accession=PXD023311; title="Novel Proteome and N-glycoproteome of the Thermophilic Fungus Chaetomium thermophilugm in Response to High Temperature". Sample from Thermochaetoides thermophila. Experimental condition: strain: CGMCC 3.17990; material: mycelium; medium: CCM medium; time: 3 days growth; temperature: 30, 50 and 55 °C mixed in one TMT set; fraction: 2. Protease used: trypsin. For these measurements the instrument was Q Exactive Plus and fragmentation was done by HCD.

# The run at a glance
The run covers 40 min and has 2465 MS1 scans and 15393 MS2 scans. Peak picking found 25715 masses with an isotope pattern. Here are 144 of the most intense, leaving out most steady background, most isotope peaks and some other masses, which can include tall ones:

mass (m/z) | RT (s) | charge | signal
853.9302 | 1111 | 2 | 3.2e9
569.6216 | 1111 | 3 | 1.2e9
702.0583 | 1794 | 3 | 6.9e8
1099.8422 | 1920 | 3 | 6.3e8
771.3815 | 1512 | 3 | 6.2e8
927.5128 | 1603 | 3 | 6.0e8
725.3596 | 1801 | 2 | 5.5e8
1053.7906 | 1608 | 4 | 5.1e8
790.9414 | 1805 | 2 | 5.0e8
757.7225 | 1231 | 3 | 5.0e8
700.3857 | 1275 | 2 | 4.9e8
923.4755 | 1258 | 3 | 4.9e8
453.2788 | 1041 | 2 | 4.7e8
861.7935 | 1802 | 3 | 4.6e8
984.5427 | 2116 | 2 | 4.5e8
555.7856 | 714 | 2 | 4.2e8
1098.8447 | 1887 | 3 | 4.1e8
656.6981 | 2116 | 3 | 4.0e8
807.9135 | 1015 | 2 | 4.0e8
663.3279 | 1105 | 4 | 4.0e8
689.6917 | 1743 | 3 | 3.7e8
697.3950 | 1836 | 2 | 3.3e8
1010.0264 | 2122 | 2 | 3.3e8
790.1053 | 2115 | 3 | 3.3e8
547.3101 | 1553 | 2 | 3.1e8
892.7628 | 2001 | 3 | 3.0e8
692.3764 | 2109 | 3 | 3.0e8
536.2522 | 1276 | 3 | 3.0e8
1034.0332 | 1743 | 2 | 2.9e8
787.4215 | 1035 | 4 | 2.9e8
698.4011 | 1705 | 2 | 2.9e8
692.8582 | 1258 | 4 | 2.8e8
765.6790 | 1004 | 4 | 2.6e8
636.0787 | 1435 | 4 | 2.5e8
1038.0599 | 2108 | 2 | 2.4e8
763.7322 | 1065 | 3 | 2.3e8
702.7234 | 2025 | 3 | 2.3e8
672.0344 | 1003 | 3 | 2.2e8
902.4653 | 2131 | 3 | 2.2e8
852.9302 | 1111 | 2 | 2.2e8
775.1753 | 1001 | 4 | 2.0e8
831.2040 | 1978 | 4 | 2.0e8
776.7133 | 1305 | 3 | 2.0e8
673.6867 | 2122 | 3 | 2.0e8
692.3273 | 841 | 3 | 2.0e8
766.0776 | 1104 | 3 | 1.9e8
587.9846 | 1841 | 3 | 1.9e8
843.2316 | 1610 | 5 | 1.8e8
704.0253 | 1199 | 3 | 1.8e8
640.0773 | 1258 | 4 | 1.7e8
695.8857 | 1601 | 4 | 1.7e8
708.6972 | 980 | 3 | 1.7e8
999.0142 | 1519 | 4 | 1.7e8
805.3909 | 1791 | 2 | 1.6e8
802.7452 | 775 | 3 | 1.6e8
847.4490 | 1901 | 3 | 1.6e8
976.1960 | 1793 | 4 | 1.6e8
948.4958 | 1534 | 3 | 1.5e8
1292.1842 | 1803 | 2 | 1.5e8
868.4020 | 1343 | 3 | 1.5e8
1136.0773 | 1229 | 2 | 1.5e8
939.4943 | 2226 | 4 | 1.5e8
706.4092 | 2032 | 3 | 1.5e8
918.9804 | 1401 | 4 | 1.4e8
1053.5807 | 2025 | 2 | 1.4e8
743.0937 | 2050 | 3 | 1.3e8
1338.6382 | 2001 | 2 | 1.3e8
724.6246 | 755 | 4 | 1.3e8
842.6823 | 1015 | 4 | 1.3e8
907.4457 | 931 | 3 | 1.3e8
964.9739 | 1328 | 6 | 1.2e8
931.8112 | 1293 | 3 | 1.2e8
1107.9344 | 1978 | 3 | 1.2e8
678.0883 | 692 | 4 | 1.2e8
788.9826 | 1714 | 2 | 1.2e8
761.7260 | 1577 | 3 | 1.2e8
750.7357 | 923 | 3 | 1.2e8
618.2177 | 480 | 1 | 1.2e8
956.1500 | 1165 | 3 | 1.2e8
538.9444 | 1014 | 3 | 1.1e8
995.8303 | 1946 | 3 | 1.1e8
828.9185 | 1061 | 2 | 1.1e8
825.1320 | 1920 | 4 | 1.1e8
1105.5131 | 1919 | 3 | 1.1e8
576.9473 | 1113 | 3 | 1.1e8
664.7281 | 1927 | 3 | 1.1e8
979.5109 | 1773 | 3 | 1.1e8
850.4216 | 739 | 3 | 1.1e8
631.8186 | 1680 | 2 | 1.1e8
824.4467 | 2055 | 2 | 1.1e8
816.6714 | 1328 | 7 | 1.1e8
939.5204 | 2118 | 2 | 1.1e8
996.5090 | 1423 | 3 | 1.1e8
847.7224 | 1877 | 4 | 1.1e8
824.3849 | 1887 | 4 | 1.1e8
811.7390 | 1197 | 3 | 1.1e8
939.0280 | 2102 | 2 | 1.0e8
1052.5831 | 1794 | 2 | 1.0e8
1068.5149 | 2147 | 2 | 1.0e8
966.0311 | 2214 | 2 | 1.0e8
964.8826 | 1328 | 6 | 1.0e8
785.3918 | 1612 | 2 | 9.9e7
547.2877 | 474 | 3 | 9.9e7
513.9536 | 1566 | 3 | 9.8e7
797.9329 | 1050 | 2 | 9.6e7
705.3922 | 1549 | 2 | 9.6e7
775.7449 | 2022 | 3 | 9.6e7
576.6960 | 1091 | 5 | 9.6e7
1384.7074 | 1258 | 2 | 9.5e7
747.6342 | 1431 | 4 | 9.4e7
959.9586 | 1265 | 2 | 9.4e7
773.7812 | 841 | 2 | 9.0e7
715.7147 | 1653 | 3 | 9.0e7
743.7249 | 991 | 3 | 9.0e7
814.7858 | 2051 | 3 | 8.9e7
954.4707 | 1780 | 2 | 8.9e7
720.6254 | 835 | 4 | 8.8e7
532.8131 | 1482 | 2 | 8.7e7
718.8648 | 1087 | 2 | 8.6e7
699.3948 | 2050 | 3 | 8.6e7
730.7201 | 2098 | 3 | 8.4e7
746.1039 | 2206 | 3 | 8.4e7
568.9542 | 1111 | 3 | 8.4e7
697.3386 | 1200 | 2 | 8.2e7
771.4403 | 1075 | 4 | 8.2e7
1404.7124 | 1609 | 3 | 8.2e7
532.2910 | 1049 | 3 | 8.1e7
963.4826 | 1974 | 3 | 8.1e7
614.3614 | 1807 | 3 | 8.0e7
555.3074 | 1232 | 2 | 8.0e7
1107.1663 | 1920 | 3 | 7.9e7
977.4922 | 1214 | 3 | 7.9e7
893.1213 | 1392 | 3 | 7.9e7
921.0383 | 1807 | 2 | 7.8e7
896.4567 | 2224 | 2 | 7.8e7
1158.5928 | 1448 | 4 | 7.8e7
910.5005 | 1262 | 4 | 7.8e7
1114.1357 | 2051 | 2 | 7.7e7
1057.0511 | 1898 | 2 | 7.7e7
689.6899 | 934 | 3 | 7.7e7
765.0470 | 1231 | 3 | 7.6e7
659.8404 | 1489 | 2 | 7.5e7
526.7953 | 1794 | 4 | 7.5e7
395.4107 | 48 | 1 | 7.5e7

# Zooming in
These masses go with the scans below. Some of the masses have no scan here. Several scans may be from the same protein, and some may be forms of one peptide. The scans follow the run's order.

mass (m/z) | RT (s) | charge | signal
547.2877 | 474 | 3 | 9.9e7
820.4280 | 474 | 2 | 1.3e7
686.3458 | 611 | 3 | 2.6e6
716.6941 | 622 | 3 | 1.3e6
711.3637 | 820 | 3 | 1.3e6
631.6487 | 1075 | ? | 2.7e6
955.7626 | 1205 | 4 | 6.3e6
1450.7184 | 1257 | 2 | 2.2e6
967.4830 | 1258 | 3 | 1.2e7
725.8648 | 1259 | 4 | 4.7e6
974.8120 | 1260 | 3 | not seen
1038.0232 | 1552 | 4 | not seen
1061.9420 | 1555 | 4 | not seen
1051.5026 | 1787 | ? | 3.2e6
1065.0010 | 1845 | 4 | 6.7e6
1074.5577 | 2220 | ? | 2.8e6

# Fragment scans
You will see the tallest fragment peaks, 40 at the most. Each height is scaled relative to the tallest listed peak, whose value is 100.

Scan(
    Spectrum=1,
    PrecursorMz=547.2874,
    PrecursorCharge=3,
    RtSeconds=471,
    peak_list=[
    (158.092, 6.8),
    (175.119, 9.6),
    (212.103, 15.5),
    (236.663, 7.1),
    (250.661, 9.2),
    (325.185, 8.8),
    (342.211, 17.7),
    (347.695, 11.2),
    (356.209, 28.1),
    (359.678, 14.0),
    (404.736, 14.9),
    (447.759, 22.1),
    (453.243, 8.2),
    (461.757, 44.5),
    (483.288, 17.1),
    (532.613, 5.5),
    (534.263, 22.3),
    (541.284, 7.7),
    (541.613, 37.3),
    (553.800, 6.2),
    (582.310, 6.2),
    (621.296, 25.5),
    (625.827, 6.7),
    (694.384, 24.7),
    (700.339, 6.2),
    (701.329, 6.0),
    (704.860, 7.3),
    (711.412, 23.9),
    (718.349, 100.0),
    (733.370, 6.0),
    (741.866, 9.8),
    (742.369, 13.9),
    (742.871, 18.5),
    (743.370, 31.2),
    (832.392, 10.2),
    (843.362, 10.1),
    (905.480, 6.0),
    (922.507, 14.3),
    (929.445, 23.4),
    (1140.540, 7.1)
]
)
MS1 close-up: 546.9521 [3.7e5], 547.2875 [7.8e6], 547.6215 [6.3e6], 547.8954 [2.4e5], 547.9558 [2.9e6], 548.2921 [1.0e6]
Peptide candidates: {"(tmt)-RNPNPNPSGSTGGR": "99%"}
From: 2,4-dienoyl-CoA reductase [(3E)-enoyl-CoA-producing] (CTHT_0030520, G0S3T0, Chaetomium thermophilum)
Ions assigned: {"175.119": "y1", "534.263": "y6", "621.296": "y7", "718.349": "y8", "359.678": "y8(2+)", "832.392": "y9", "929.445": "y10", "1140.540": "y12", "250.661": "b2(2+)", "711.412": "b4", "356.209": "b4(2+)", "404.736": "b5(2+)", "922.507": "b6", "461.757": "b6(2+)", "553.800": "b8(2+)", "582.310": "b9(2+)", "625.827": "b10(2+)", "704.860": "b12(2+)", "733.370": "b13(2+)", "158.092": "y1-NH3", "700.339": "y8-H2O", "483.288": "b2-NH3", "694.384": "b4-NH3", "347.695": "b4-NH3(2+)", "905.480": "b6-NH3", "453.243": "b6-NH3(2+)", "541.284": "precursor-H2O(3+)", "541.613": "precursor-NH3(3+)", "212.103": "int NP"}

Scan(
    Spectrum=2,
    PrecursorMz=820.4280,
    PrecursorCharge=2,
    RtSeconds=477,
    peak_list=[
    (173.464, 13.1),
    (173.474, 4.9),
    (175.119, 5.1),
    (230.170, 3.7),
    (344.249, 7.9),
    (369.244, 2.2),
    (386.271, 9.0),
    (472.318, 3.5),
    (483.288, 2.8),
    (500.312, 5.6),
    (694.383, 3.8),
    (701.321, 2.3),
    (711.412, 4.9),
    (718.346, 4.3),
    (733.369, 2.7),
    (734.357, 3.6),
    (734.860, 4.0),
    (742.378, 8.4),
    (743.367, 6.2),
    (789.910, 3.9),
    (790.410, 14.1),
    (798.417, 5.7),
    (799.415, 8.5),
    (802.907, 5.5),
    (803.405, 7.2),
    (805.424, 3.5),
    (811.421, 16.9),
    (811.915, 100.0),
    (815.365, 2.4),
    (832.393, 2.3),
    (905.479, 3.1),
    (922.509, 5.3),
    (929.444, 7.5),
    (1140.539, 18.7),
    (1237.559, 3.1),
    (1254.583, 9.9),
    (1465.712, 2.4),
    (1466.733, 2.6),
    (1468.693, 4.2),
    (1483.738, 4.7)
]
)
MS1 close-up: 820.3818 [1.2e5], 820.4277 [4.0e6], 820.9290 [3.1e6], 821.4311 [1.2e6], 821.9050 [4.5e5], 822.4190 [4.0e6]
Same neutral mass as scan 1, in a different charge state and at about the same time. Shared peaks include that scan's b4, b6, b13(2+), y1, y8, y9, y10 and y12.
Peptide candidates: {"(tmt)-RNPNPNPSGSTGGR": "90%"}
From: 2,4-dienoyl-CoA reductase [(3E)-enoyl-CoA-producing] (CTHT_0030520, G0S3T0, Chaetomium thermophilum)
Ions assigned: {"175.119": "y1", "718.346": "y8", "832.393": "y9", "929.444": "y10", "1140.539": "y12", "1254.583": "y13", "386.271": "b1", "500.312": "b2", "711.412": "b4", "922.509": "b6", "733.369": "b13(2+)", "701.321": "y8-NH3", "815.365": "y9-NH3", "1237.559": "y13-NH3", "483.288": "b2-NH3", "694.383": "b4-NH3", "905.479": "b6-NH3", "472.318": "a2", "811.421": "precursor-H2O(2+)", "811.915": "precursor-NH3(2+)", "230.170": "whole tag"}

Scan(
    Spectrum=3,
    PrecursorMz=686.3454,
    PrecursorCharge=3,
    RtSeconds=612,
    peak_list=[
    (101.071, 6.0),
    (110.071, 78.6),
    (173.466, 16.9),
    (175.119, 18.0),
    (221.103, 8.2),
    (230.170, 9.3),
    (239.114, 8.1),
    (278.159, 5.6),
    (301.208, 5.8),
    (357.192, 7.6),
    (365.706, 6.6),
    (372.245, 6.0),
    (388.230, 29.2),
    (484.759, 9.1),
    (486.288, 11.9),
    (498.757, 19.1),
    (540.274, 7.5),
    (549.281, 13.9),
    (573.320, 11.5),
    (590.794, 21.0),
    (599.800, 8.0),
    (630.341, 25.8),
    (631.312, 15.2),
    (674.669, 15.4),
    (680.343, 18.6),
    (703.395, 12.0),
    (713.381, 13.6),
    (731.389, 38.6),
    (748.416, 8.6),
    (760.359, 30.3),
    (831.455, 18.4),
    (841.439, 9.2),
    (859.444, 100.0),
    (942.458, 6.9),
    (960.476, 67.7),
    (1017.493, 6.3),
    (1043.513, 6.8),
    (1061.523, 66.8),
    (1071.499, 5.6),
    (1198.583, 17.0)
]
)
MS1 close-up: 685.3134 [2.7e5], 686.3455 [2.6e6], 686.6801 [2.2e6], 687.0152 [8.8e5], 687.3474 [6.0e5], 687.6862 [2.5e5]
Peptide candidates: {"(tmt)-AANSGTQHTTVEQDNVR": "99%"}
From: Coatomer subunit delta (CTHT_0026330, G0S6I4, Chaetomium thermophilum)
Ions assigned: {"175.119": "y1", "388.230": "y3", "631.312": "y5", "760.359": "y6", "960.476": "y8", "1061.523": "y9", "301.208": "b1", "372.245": "b2", "486.288": "b3", "573.320": "b4", "630.341": "b5", "731.389": "b6", "859.444": "b7", "498.757": "b8(2+)", "549.281": "b9(2+)", "599.800": "b10(2+)", "942.458": "y8-H2O", "1043.513": "y9-H2O", "713.381": "b6-H2O", "841.439": "b7-H2O", "540.274": "b9-H2O(2+)", "590.794": "b10-H2O(2+)", "703.395": "a6", "831.455": "a7", "680.343": "precursor-H2O(3+)", "221.103": "int HT-H2O", "239.114": "int HT", "101.071": "imm(Q)", "110.071": "imm(H)", "230.170": "whole tag"}

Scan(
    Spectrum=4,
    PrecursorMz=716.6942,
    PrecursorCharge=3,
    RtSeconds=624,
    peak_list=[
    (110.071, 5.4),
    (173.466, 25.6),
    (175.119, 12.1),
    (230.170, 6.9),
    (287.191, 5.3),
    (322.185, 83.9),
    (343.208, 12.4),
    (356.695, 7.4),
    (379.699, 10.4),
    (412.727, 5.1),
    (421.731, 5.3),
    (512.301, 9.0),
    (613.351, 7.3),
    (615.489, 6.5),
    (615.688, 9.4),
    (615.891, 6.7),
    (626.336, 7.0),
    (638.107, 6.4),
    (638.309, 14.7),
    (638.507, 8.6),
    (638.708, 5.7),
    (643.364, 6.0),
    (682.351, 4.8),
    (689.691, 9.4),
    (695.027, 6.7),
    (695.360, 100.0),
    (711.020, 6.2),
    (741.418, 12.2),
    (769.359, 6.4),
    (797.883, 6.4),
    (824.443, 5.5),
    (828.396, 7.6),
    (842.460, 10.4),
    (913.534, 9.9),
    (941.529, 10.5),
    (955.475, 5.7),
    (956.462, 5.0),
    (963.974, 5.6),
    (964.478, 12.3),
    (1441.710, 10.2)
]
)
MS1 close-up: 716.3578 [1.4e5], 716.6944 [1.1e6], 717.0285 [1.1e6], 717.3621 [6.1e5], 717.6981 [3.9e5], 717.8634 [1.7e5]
Peptide candidates: {"(tmt)-GPQTQTVM(ox)SQSN(deam)GSRPAR": "99%"}
From: non-specific serine/threonine protein kinase (CTHT_0007310, G0RYN4, Chaetomium thermophilum)
Ions assigned: {"175.119": "y1", "343.208": "y3", "643.364": "y6", "322.185": "y6(2+)", "379.699": "y7(2+)", "287.191": "b1", "512.301": "b3", "613.351": "b4", "741.418": "b5", "842.460": "b6", "941.529": "b7", "626.336": "y6-NH3", "828.396": "y8-NH3", "955.475": "y9-H2O", "956.462": "y9-NH3", "824.443": "b6-H2O", "1441.710": "b12-CH4SO", "913.534": "a7", "695.360": "precursor-CH4SO(3+)", "711.020": "precursor-NH3(3+)", "230.170": "whole tag"}

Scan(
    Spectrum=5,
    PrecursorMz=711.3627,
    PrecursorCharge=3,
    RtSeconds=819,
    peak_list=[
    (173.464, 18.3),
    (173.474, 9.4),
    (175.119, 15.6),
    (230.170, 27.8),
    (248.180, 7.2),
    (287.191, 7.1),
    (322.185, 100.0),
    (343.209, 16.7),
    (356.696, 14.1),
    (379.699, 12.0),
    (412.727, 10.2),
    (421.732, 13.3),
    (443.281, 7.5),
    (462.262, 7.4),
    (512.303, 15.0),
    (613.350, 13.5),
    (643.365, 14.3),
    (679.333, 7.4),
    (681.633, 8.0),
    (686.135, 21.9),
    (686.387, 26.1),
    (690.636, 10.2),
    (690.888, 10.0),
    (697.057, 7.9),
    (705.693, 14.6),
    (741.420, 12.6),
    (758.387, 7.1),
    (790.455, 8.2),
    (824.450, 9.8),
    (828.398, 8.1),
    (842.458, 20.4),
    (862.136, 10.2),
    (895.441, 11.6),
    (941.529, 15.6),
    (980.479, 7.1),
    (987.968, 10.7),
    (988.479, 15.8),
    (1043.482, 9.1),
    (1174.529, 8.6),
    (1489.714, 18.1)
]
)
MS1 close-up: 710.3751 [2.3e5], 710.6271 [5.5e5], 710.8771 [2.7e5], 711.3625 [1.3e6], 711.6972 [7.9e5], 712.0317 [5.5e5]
Compared with scan 4, the neutral mass is about 15.99 Da lighter. Shared peaks include that scan's b4, b6, b7, y1, y3, y6, y6(2+) and y7(2+).
Peptide candidates: {"(tmt)-GPQTQTVMSQSN(deam)GSRPAR": "99%"}
From: non-specific serine/threonine protein kinase (CTHT_0007310, G0RYN4, Chaetomium thermophilum)
Ions assigned: {"175.119": "y1", "343.209": "y3", "643.365": "y6", "322.185": "y6(2+)", "758.387": "y7", "379.699": "y7(2+)", "287.191": "b1", "512.303": "b3", "613.350": "b4", "842.458": "b6", "941.529": "b7", "1489.714": "b12", "895.441": "b15(2+)", "828.398": "y8-NH3", "1043.482": "y10-NH3", "1174.529": "y11-NH3", "824.450": "b6-H2O", "705.693": "precursor-NH3(3+)", "230.170": "whole tag"}

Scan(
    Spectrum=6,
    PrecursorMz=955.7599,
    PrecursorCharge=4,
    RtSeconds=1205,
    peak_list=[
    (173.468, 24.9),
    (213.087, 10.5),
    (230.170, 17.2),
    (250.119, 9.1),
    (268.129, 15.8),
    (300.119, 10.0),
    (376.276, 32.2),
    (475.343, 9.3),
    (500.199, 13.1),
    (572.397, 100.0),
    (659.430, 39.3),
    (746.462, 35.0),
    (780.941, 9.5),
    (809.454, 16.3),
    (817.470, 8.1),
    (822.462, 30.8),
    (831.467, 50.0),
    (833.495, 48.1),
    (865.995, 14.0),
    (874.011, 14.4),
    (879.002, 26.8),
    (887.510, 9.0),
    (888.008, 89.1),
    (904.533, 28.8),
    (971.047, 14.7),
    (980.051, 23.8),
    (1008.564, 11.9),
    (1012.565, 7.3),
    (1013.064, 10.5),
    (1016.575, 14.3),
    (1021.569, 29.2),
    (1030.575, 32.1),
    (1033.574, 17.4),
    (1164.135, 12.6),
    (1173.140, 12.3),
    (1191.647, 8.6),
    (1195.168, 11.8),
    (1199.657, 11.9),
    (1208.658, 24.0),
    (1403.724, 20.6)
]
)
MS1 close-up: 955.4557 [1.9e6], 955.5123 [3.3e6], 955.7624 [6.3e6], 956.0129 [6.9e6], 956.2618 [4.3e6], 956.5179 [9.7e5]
Peptide candidates: {"(tmt)-K(tmt)ADRDQVSTTTLPSTPTSAPDSAEASSSPVK(tmt) as its M+1 isotope": "99%"}
From: Uncharacterized protein (CTHT_0019920, G0S371, Chaetomium thermophilum)
Ions assigned: {"376.276": "y1", "475.343": "y2", "572.397": "y3", "659.430": "y4", "746.462": "y5", "833.495": "y6", "904.533": "y7", "1033.574": "y8", "1191.647": "y10", "1403.724": "y12", "780.941": "b10(2+)", "831.467": "b11(2+)", "888.008": "b12(2+)", "980.051": "b14(2+)", "1030.575": "b15(2+)", "1173.140": "b18(2+)", "1208.658": "b19(2+)", "887.510": "y7-NH3", "822.462": "b11-H2O(2+)", "879.002": "b12-H2O(2+)", "971.047": "b14-H2O(2+)", "1021.569": "b15-H2O(2+)", "1164.135": "b18-H2O(2+)", "1199.657": "b19-H2O(2+)", "213.087": "int PD", "300.119": "int PDS", "500.199": "int PDSAE", "230.170": "whole tag"}

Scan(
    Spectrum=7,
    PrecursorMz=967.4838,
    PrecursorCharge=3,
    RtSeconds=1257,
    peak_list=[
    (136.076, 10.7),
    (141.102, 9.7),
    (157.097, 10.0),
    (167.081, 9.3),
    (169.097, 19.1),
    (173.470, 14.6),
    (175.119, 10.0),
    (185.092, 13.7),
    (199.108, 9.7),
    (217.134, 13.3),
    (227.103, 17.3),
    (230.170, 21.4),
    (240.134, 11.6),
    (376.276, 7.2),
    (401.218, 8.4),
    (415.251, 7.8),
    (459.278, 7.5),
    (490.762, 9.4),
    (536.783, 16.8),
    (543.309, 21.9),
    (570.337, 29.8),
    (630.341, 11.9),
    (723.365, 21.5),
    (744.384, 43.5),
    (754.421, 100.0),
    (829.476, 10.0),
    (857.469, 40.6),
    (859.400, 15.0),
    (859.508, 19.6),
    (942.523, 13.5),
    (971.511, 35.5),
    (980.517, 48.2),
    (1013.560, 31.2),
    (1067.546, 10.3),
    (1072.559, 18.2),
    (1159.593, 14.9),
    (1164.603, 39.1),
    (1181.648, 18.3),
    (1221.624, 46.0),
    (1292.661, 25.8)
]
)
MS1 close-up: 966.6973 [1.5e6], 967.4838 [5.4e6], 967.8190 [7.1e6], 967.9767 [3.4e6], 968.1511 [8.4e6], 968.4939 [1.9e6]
Peptide candidates: {"(tmt)-NAQSNLNTSTQGYAGPSPEPSPGLQR": "99%"}
From: non-specific serine/threonine protein kinase (CTHT_0007310, G0RYN4, Chaetomium thermophilum)
Ions assigned: {"175.119": "y1", "570.337": "y5", "754.421": "y7", "980.517": "y9", "490.762": "y9(2+)", "1067.546": "y10", "1164.603": "y11", "1221.624": "y12", "1292.661": "y13", "415.251": "b2", "543.309": "b3", "630.341": "b4", "744.384": "b5", "857.469": "b6", "971.511": "b7", "1072.559": "b8", "1159.593": "b9", "829.476": "a6", "157.097": "int PS-CO", "167.081": "int PS-H2O", "185.092": "int PS", "199.108": "int PE-CO", "227.103": "int PE", "136.076": "imm(Y)", "230.170": "whole tag"}

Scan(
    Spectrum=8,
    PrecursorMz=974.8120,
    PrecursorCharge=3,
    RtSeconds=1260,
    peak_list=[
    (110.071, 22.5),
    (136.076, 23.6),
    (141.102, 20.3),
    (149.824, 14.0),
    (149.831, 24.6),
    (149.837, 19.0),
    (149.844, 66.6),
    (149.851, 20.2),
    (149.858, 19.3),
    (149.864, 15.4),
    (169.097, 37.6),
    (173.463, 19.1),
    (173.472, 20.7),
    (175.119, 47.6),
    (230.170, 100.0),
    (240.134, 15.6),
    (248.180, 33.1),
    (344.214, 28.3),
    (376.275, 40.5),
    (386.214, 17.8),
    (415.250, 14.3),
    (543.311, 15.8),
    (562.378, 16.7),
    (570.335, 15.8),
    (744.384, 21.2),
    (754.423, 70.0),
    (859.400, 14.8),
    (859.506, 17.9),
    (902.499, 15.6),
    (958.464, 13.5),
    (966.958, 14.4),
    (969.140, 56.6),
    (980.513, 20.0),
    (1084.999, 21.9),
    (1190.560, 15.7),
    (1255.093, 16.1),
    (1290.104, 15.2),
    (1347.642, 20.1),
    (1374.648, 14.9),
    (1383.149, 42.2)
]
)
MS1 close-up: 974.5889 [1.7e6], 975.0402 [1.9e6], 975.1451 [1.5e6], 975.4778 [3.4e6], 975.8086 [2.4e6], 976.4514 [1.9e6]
Peptide candidates: {"(tmt)-NAQSNLNTSTQGYAGPSPEPSPGLQR with a sodium ion in place of a proton (+21.982 Da); the site is not settled": "40%", "anything else": "60%"}
From: non-specific serine/threonine protein kinase (CTHT_0007310, G0RYN4, Chaetomium thermophilum), if the peptide is right
Ions assigned: {"175.119": "y1", "570.335": "y5", "754.423": "y7", "1190.560": "y23(2+)", "1290.104": "y25(2+)", "344.214": "b1", "415.250": "b2", "543.311": "b3", "744.384": "b5", "969.140": "precursor-NH3(3+)", "136.076": "imm(Y)", "230.170": "whole tag"}

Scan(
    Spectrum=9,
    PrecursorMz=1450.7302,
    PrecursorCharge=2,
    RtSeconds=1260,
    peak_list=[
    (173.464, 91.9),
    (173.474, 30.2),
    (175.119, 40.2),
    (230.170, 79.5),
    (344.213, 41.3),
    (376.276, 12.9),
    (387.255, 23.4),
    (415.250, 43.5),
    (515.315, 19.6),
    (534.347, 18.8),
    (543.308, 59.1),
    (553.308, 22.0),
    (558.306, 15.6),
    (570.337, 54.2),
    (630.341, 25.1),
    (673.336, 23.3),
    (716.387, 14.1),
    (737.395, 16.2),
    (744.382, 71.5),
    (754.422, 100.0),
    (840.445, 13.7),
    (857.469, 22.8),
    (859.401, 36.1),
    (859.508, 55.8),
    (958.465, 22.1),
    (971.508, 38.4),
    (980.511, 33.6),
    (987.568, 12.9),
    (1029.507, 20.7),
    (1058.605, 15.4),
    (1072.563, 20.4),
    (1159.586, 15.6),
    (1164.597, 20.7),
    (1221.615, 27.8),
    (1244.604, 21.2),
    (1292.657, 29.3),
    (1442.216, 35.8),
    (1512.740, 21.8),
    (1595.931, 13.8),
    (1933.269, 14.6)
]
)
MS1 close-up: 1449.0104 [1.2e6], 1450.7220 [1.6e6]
The same neutral mass as scan 7, in a different charge state and at about the same time. The peaks in common include that scan's b9, y1, y5, y7, y9, y11, y12 and y13.
Peptide candidates: {"(tmt)-NAQSNLNTSTQGYAGPSPEPSPGLQR": "90%"}
From: non-specific serine/threonine protein kinase (CTHT_0007310, G0RYN4, Chaetomium thermophilum)
Ions assigned: {"175.119": "y1", "570.337": "y5", "754.422": "y7", "980.511": "y9", "1164.597": "y11", "1221.615": "y12", "1292.657": "y13", "1512.740": "y15", "344.213": "b1", "415.250": "b2", "543.308": "b3", "630.341": "b4", "744.382": "b5", "857.469": "b6", "971.508": "b7", "1072.563": "b8", "1159.586": "b9", "553.308": "y5-NH3", "737.395": "y7-NH3", "840.445": "b6-NH3", "387.255": "a2", "515.315": "a3", "716.387": "a5", "1442.216": "precursor-NH3(2+)", "230.170": "whole tag"}

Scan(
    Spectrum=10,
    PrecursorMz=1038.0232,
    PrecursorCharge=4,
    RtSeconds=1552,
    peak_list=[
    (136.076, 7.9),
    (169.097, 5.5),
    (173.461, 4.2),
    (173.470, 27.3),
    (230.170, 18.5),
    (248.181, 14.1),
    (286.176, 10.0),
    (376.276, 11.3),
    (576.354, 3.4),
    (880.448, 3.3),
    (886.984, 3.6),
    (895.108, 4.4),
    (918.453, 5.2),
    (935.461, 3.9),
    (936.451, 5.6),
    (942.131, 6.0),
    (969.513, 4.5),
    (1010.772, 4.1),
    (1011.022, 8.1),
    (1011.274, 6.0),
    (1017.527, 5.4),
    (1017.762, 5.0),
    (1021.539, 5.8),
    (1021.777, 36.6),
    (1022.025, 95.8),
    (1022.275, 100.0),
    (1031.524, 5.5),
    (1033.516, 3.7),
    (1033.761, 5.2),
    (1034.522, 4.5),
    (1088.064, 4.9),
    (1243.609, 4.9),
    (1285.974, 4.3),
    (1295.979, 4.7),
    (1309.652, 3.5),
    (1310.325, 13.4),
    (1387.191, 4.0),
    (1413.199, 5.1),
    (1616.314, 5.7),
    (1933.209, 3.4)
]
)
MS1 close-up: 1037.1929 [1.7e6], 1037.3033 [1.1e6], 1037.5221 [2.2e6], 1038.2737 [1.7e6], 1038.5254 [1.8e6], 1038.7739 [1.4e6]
Peptide candidates: {"(tmt)-TGGM(ox)GGGRPPVYPSYTPPVRPTVTETYDTYEAEK(tmt) as its M+1 isotope": "60%", "anything else": "40%"}
From: Coatomer subunit delta (CTHT_0026330, G0S6I4, Chaetomium thermophilum), if the peptide is right
Ions assigned: {"376.276": "y1", "576.354": "y3", "969.513": "y6", "1387.191": "y22(2+)", "1021.777": "precursor-CH4SO(4+)", "1033.516": "precursor-NH3(4+)", "136.076": "imm(Y)", "230.170": "whole tag", "1022.025": "precursor-CH4SO(4+)+i", "1022.275": "precursor-CH4SO(4+)+2i", "1033.761": "precursor-NH3(4+)+i"}

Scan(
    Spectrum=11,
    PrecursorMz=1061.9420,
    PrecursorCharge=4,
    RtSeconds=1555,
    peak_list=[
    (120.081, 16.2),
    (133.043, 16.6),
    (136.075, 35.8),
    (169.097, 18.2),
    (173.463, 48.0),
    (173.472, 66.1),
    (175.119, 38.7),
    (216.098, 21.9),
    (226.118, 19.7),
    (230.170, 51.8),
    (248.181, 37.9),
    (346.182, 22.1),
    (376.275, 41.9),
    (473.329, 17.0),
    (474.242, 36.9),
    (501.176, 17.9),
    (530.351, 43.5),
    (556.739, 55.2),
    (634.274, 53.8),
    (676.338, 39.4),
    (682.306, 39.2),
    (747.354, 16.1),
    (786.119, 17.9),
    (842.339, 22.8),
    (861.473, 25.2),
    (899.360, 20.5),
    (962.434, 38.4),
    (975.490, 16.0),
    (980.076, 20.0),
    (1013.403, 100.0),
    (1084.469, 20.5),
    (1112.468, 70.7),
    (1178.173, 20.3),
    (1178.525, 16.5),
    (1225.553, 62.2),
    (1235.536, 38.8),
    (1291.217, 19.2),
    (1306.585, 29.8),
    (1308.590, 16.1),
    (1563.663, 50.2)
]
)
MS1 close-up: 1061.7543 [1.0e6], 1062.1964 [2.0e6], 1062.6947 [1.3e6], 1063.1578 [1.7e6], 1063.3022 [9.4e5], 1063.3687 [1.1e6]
Peptide candidates: {"(tmt)-EC(cam)YC(cam)GNVLN(deam)TGSVEVSDGDC(cam)SM(ox)PC(cam)AGDTSQLC(cam)GAGNR as its M+1 isotope": "90%"}
From: Uncharacterized protein (CTHT_0065420, G0SG85, Chaetomium thermophilum)
Ions assigned: {"175.119": "y1", "346.182": "y3", "474.242": "y5", "634.274": "y6", "747.354": "y7", "962.434": "y9", "1178.525": "y11", "1235.536": "y12", "1306.585": "y13", "1563.663": "y15", "682.306": "b3", "842.339": "b4", "899.360": "b5", "1013.403": "b6", "1112.468": "b7", "1225.553": "b8", "1084.469": "a7", "216.098": "int SQ", "501.176": "int PC(cam)AGD", "133.043": "imm(C(cam))", "136.075": "imm(Y)", "230.170": "whole tag"}

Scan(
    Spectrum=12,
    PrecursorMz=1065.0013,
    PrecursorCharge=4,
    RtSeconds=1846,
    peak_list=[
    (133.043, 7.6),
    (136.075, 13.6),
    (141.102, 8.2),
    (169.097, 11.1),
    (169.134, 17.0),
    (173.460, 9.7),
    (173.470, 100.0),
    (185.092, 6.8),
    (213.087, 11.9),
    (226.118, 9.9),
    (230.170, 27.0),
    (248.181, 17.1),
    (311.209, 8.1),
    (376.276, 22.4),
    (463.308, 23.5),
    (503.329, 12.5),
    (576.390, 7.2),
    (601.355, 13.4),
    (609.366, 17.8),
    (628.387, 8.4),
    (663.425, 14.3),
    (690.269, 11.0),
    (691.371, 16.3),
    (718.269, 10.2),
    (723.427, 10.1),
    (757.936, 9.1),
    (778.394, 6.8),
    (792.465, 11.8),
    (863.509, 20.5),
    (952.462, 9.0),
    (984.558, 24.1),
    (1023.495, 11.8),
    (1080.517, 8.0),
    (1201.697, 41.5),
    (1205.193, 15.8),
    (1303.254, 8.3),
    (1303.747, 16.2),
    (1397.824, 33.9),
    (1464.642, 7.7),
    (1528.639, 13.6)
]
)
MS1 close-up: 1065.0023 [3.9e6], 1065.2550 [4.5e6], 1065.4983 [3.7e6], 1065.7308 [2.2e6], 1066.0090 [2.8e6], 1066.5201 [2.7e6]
Peptide candidates: {"(tmt)-M(ox)SAGVSSSAGC(cam)C(cam)GAPSSSSPAPSGC(cam)C(cam)GVPVPAGLAESLSK(tmt) as its M+1 isotope": "90%"}
From: Arsenite methyltransferase (CTHT_0041800, G0SAC6, Chaetomium thermophilum)
Ions assigned: {"376.276": "y1", "463.308": "y2", "576.390": "y3", "663.425": "y4", "792.465": "y5", "863.509": "y6", "1201.697": "y10", "601.355": "y10(2+)", "1397.824": "y12", "691.371": "b5", "778.394": "b6", "952.462": "b8", "1023.495": "b9", "1080.517": "b10", "1528.639": "b14", "1464.642": "b14-CH4SO", "226.118": "int GAP", "133.043": "imm(C(cam))", "230.170": "whole tag"}

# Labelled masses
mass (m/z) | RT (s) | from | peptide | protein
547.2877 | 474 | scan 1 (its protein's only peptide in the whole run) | (tmt)-RNPNPNPSGSTGGR | 2,4-dienoyl-CoA reductase [(3E)-enoyl-CoA-producing] (G0S3T0) (rests on one peptide)
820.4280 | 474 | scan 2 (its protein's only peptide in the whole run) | (tmt)-RNPNPNPSGSTGGR | 2,4-dienoyl-CoA reductase [(3E)-enoyl-CoA-producing] (G0S3T0) (rests on one peptide)
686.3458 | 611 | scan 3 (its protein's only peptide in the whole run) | (tmt)-AANSGTQHTTVEQDNVR | Coatomer subunit delta (G0S6I4) (rests on one peptide)
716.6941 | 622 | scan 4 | (tmt)-GPQTQTVM(ox)SQSN(deam)GSRPAR | non-specific serine/threonine protein kinase (G0RYN4)
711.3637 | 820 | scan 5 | (tmt)-GPQTQTVMSQSN(deam)GSRPAR | non-specific serine/threonine protein kinase (G0RYN4)
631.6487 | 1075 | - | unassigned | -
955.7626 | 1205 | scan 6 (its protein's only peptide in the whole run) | (tmt)-K(tmt)ADRDQVSTTTLPSTPTSAPDSAEASSSPVK(tmt) as its M+1 isotope | Uncharacterized protein (G0S371) (rests on one peptide)
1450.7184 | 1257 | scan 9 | (tmt)-NAQSNLNTSTQGYAGPSPEPSPGLQR | non-specific serine/threonine protein kinase (G0RYN4)
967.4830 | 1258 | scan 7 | (tmt)-NAQSNLNTSTQGYAGPSPEPSPGLQR | non-specific serine/threonine protein kinase (G0RYN4)
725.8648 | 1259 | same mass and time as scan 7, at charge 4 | (tmt)-NAQSNLNTSTQGYAGPSPEPSPGLQR | non-specific serine/threonine protein kinase (G0RYN4)
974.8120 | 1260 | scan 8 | (tmt)-NAQSNLNTSTQGYAGPSPEPSPGLQR and a sodium ion in place of a proton (+21.982 Da), position not fixed by the fragments (only a guess) | non-specific serine/threonine protein kinase (G0RYN4), if the peptide is right
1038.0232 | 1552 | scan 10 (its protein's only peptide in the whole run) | (tmt)-TGGM(ox)GGGRPPVYPSYTPPVRPTVTETYDTYEAEK(tmt) as its M+1 isotope (uncertain) | Coatomer subunit delta (G0S6I4), if the peptide is right (rests on one peptide)
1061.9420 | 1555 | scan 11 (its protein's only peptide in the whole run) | (tmt)-EC(cam)YC(cam)GNVLN(deam)TGSVEVSDGDC(cam)SM(ox)PC(cam)AGDTSQLC(cam)GAGNR as its M+1 isotope | Uncharacterized protein (G0SG85) (rests on one peptide)
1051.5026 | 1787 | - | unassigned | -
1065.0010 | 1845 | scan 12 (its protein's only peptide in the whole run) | (tmt)-M(ox)SAGVSSSAGC(cam)C(cam)GAPSSSSPAPSGC(cam)C(cam)GVPVPAGLAESLSK(tmt) as its M+1 isotope | Arsenite methyltransferase (G0SAC6) (rests on one peptide)
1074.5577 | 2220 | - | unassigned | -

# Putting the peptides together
- Scans 4, 5, 7 and 9: 2 peptides of non-specific serine/threonine protein kinase (CTHT_0007310, G0RYN4, Chaetomium thermophilum). These scans cover residues 112-137 and 625-642 of its 899 residues. Scan 8 may belong here too.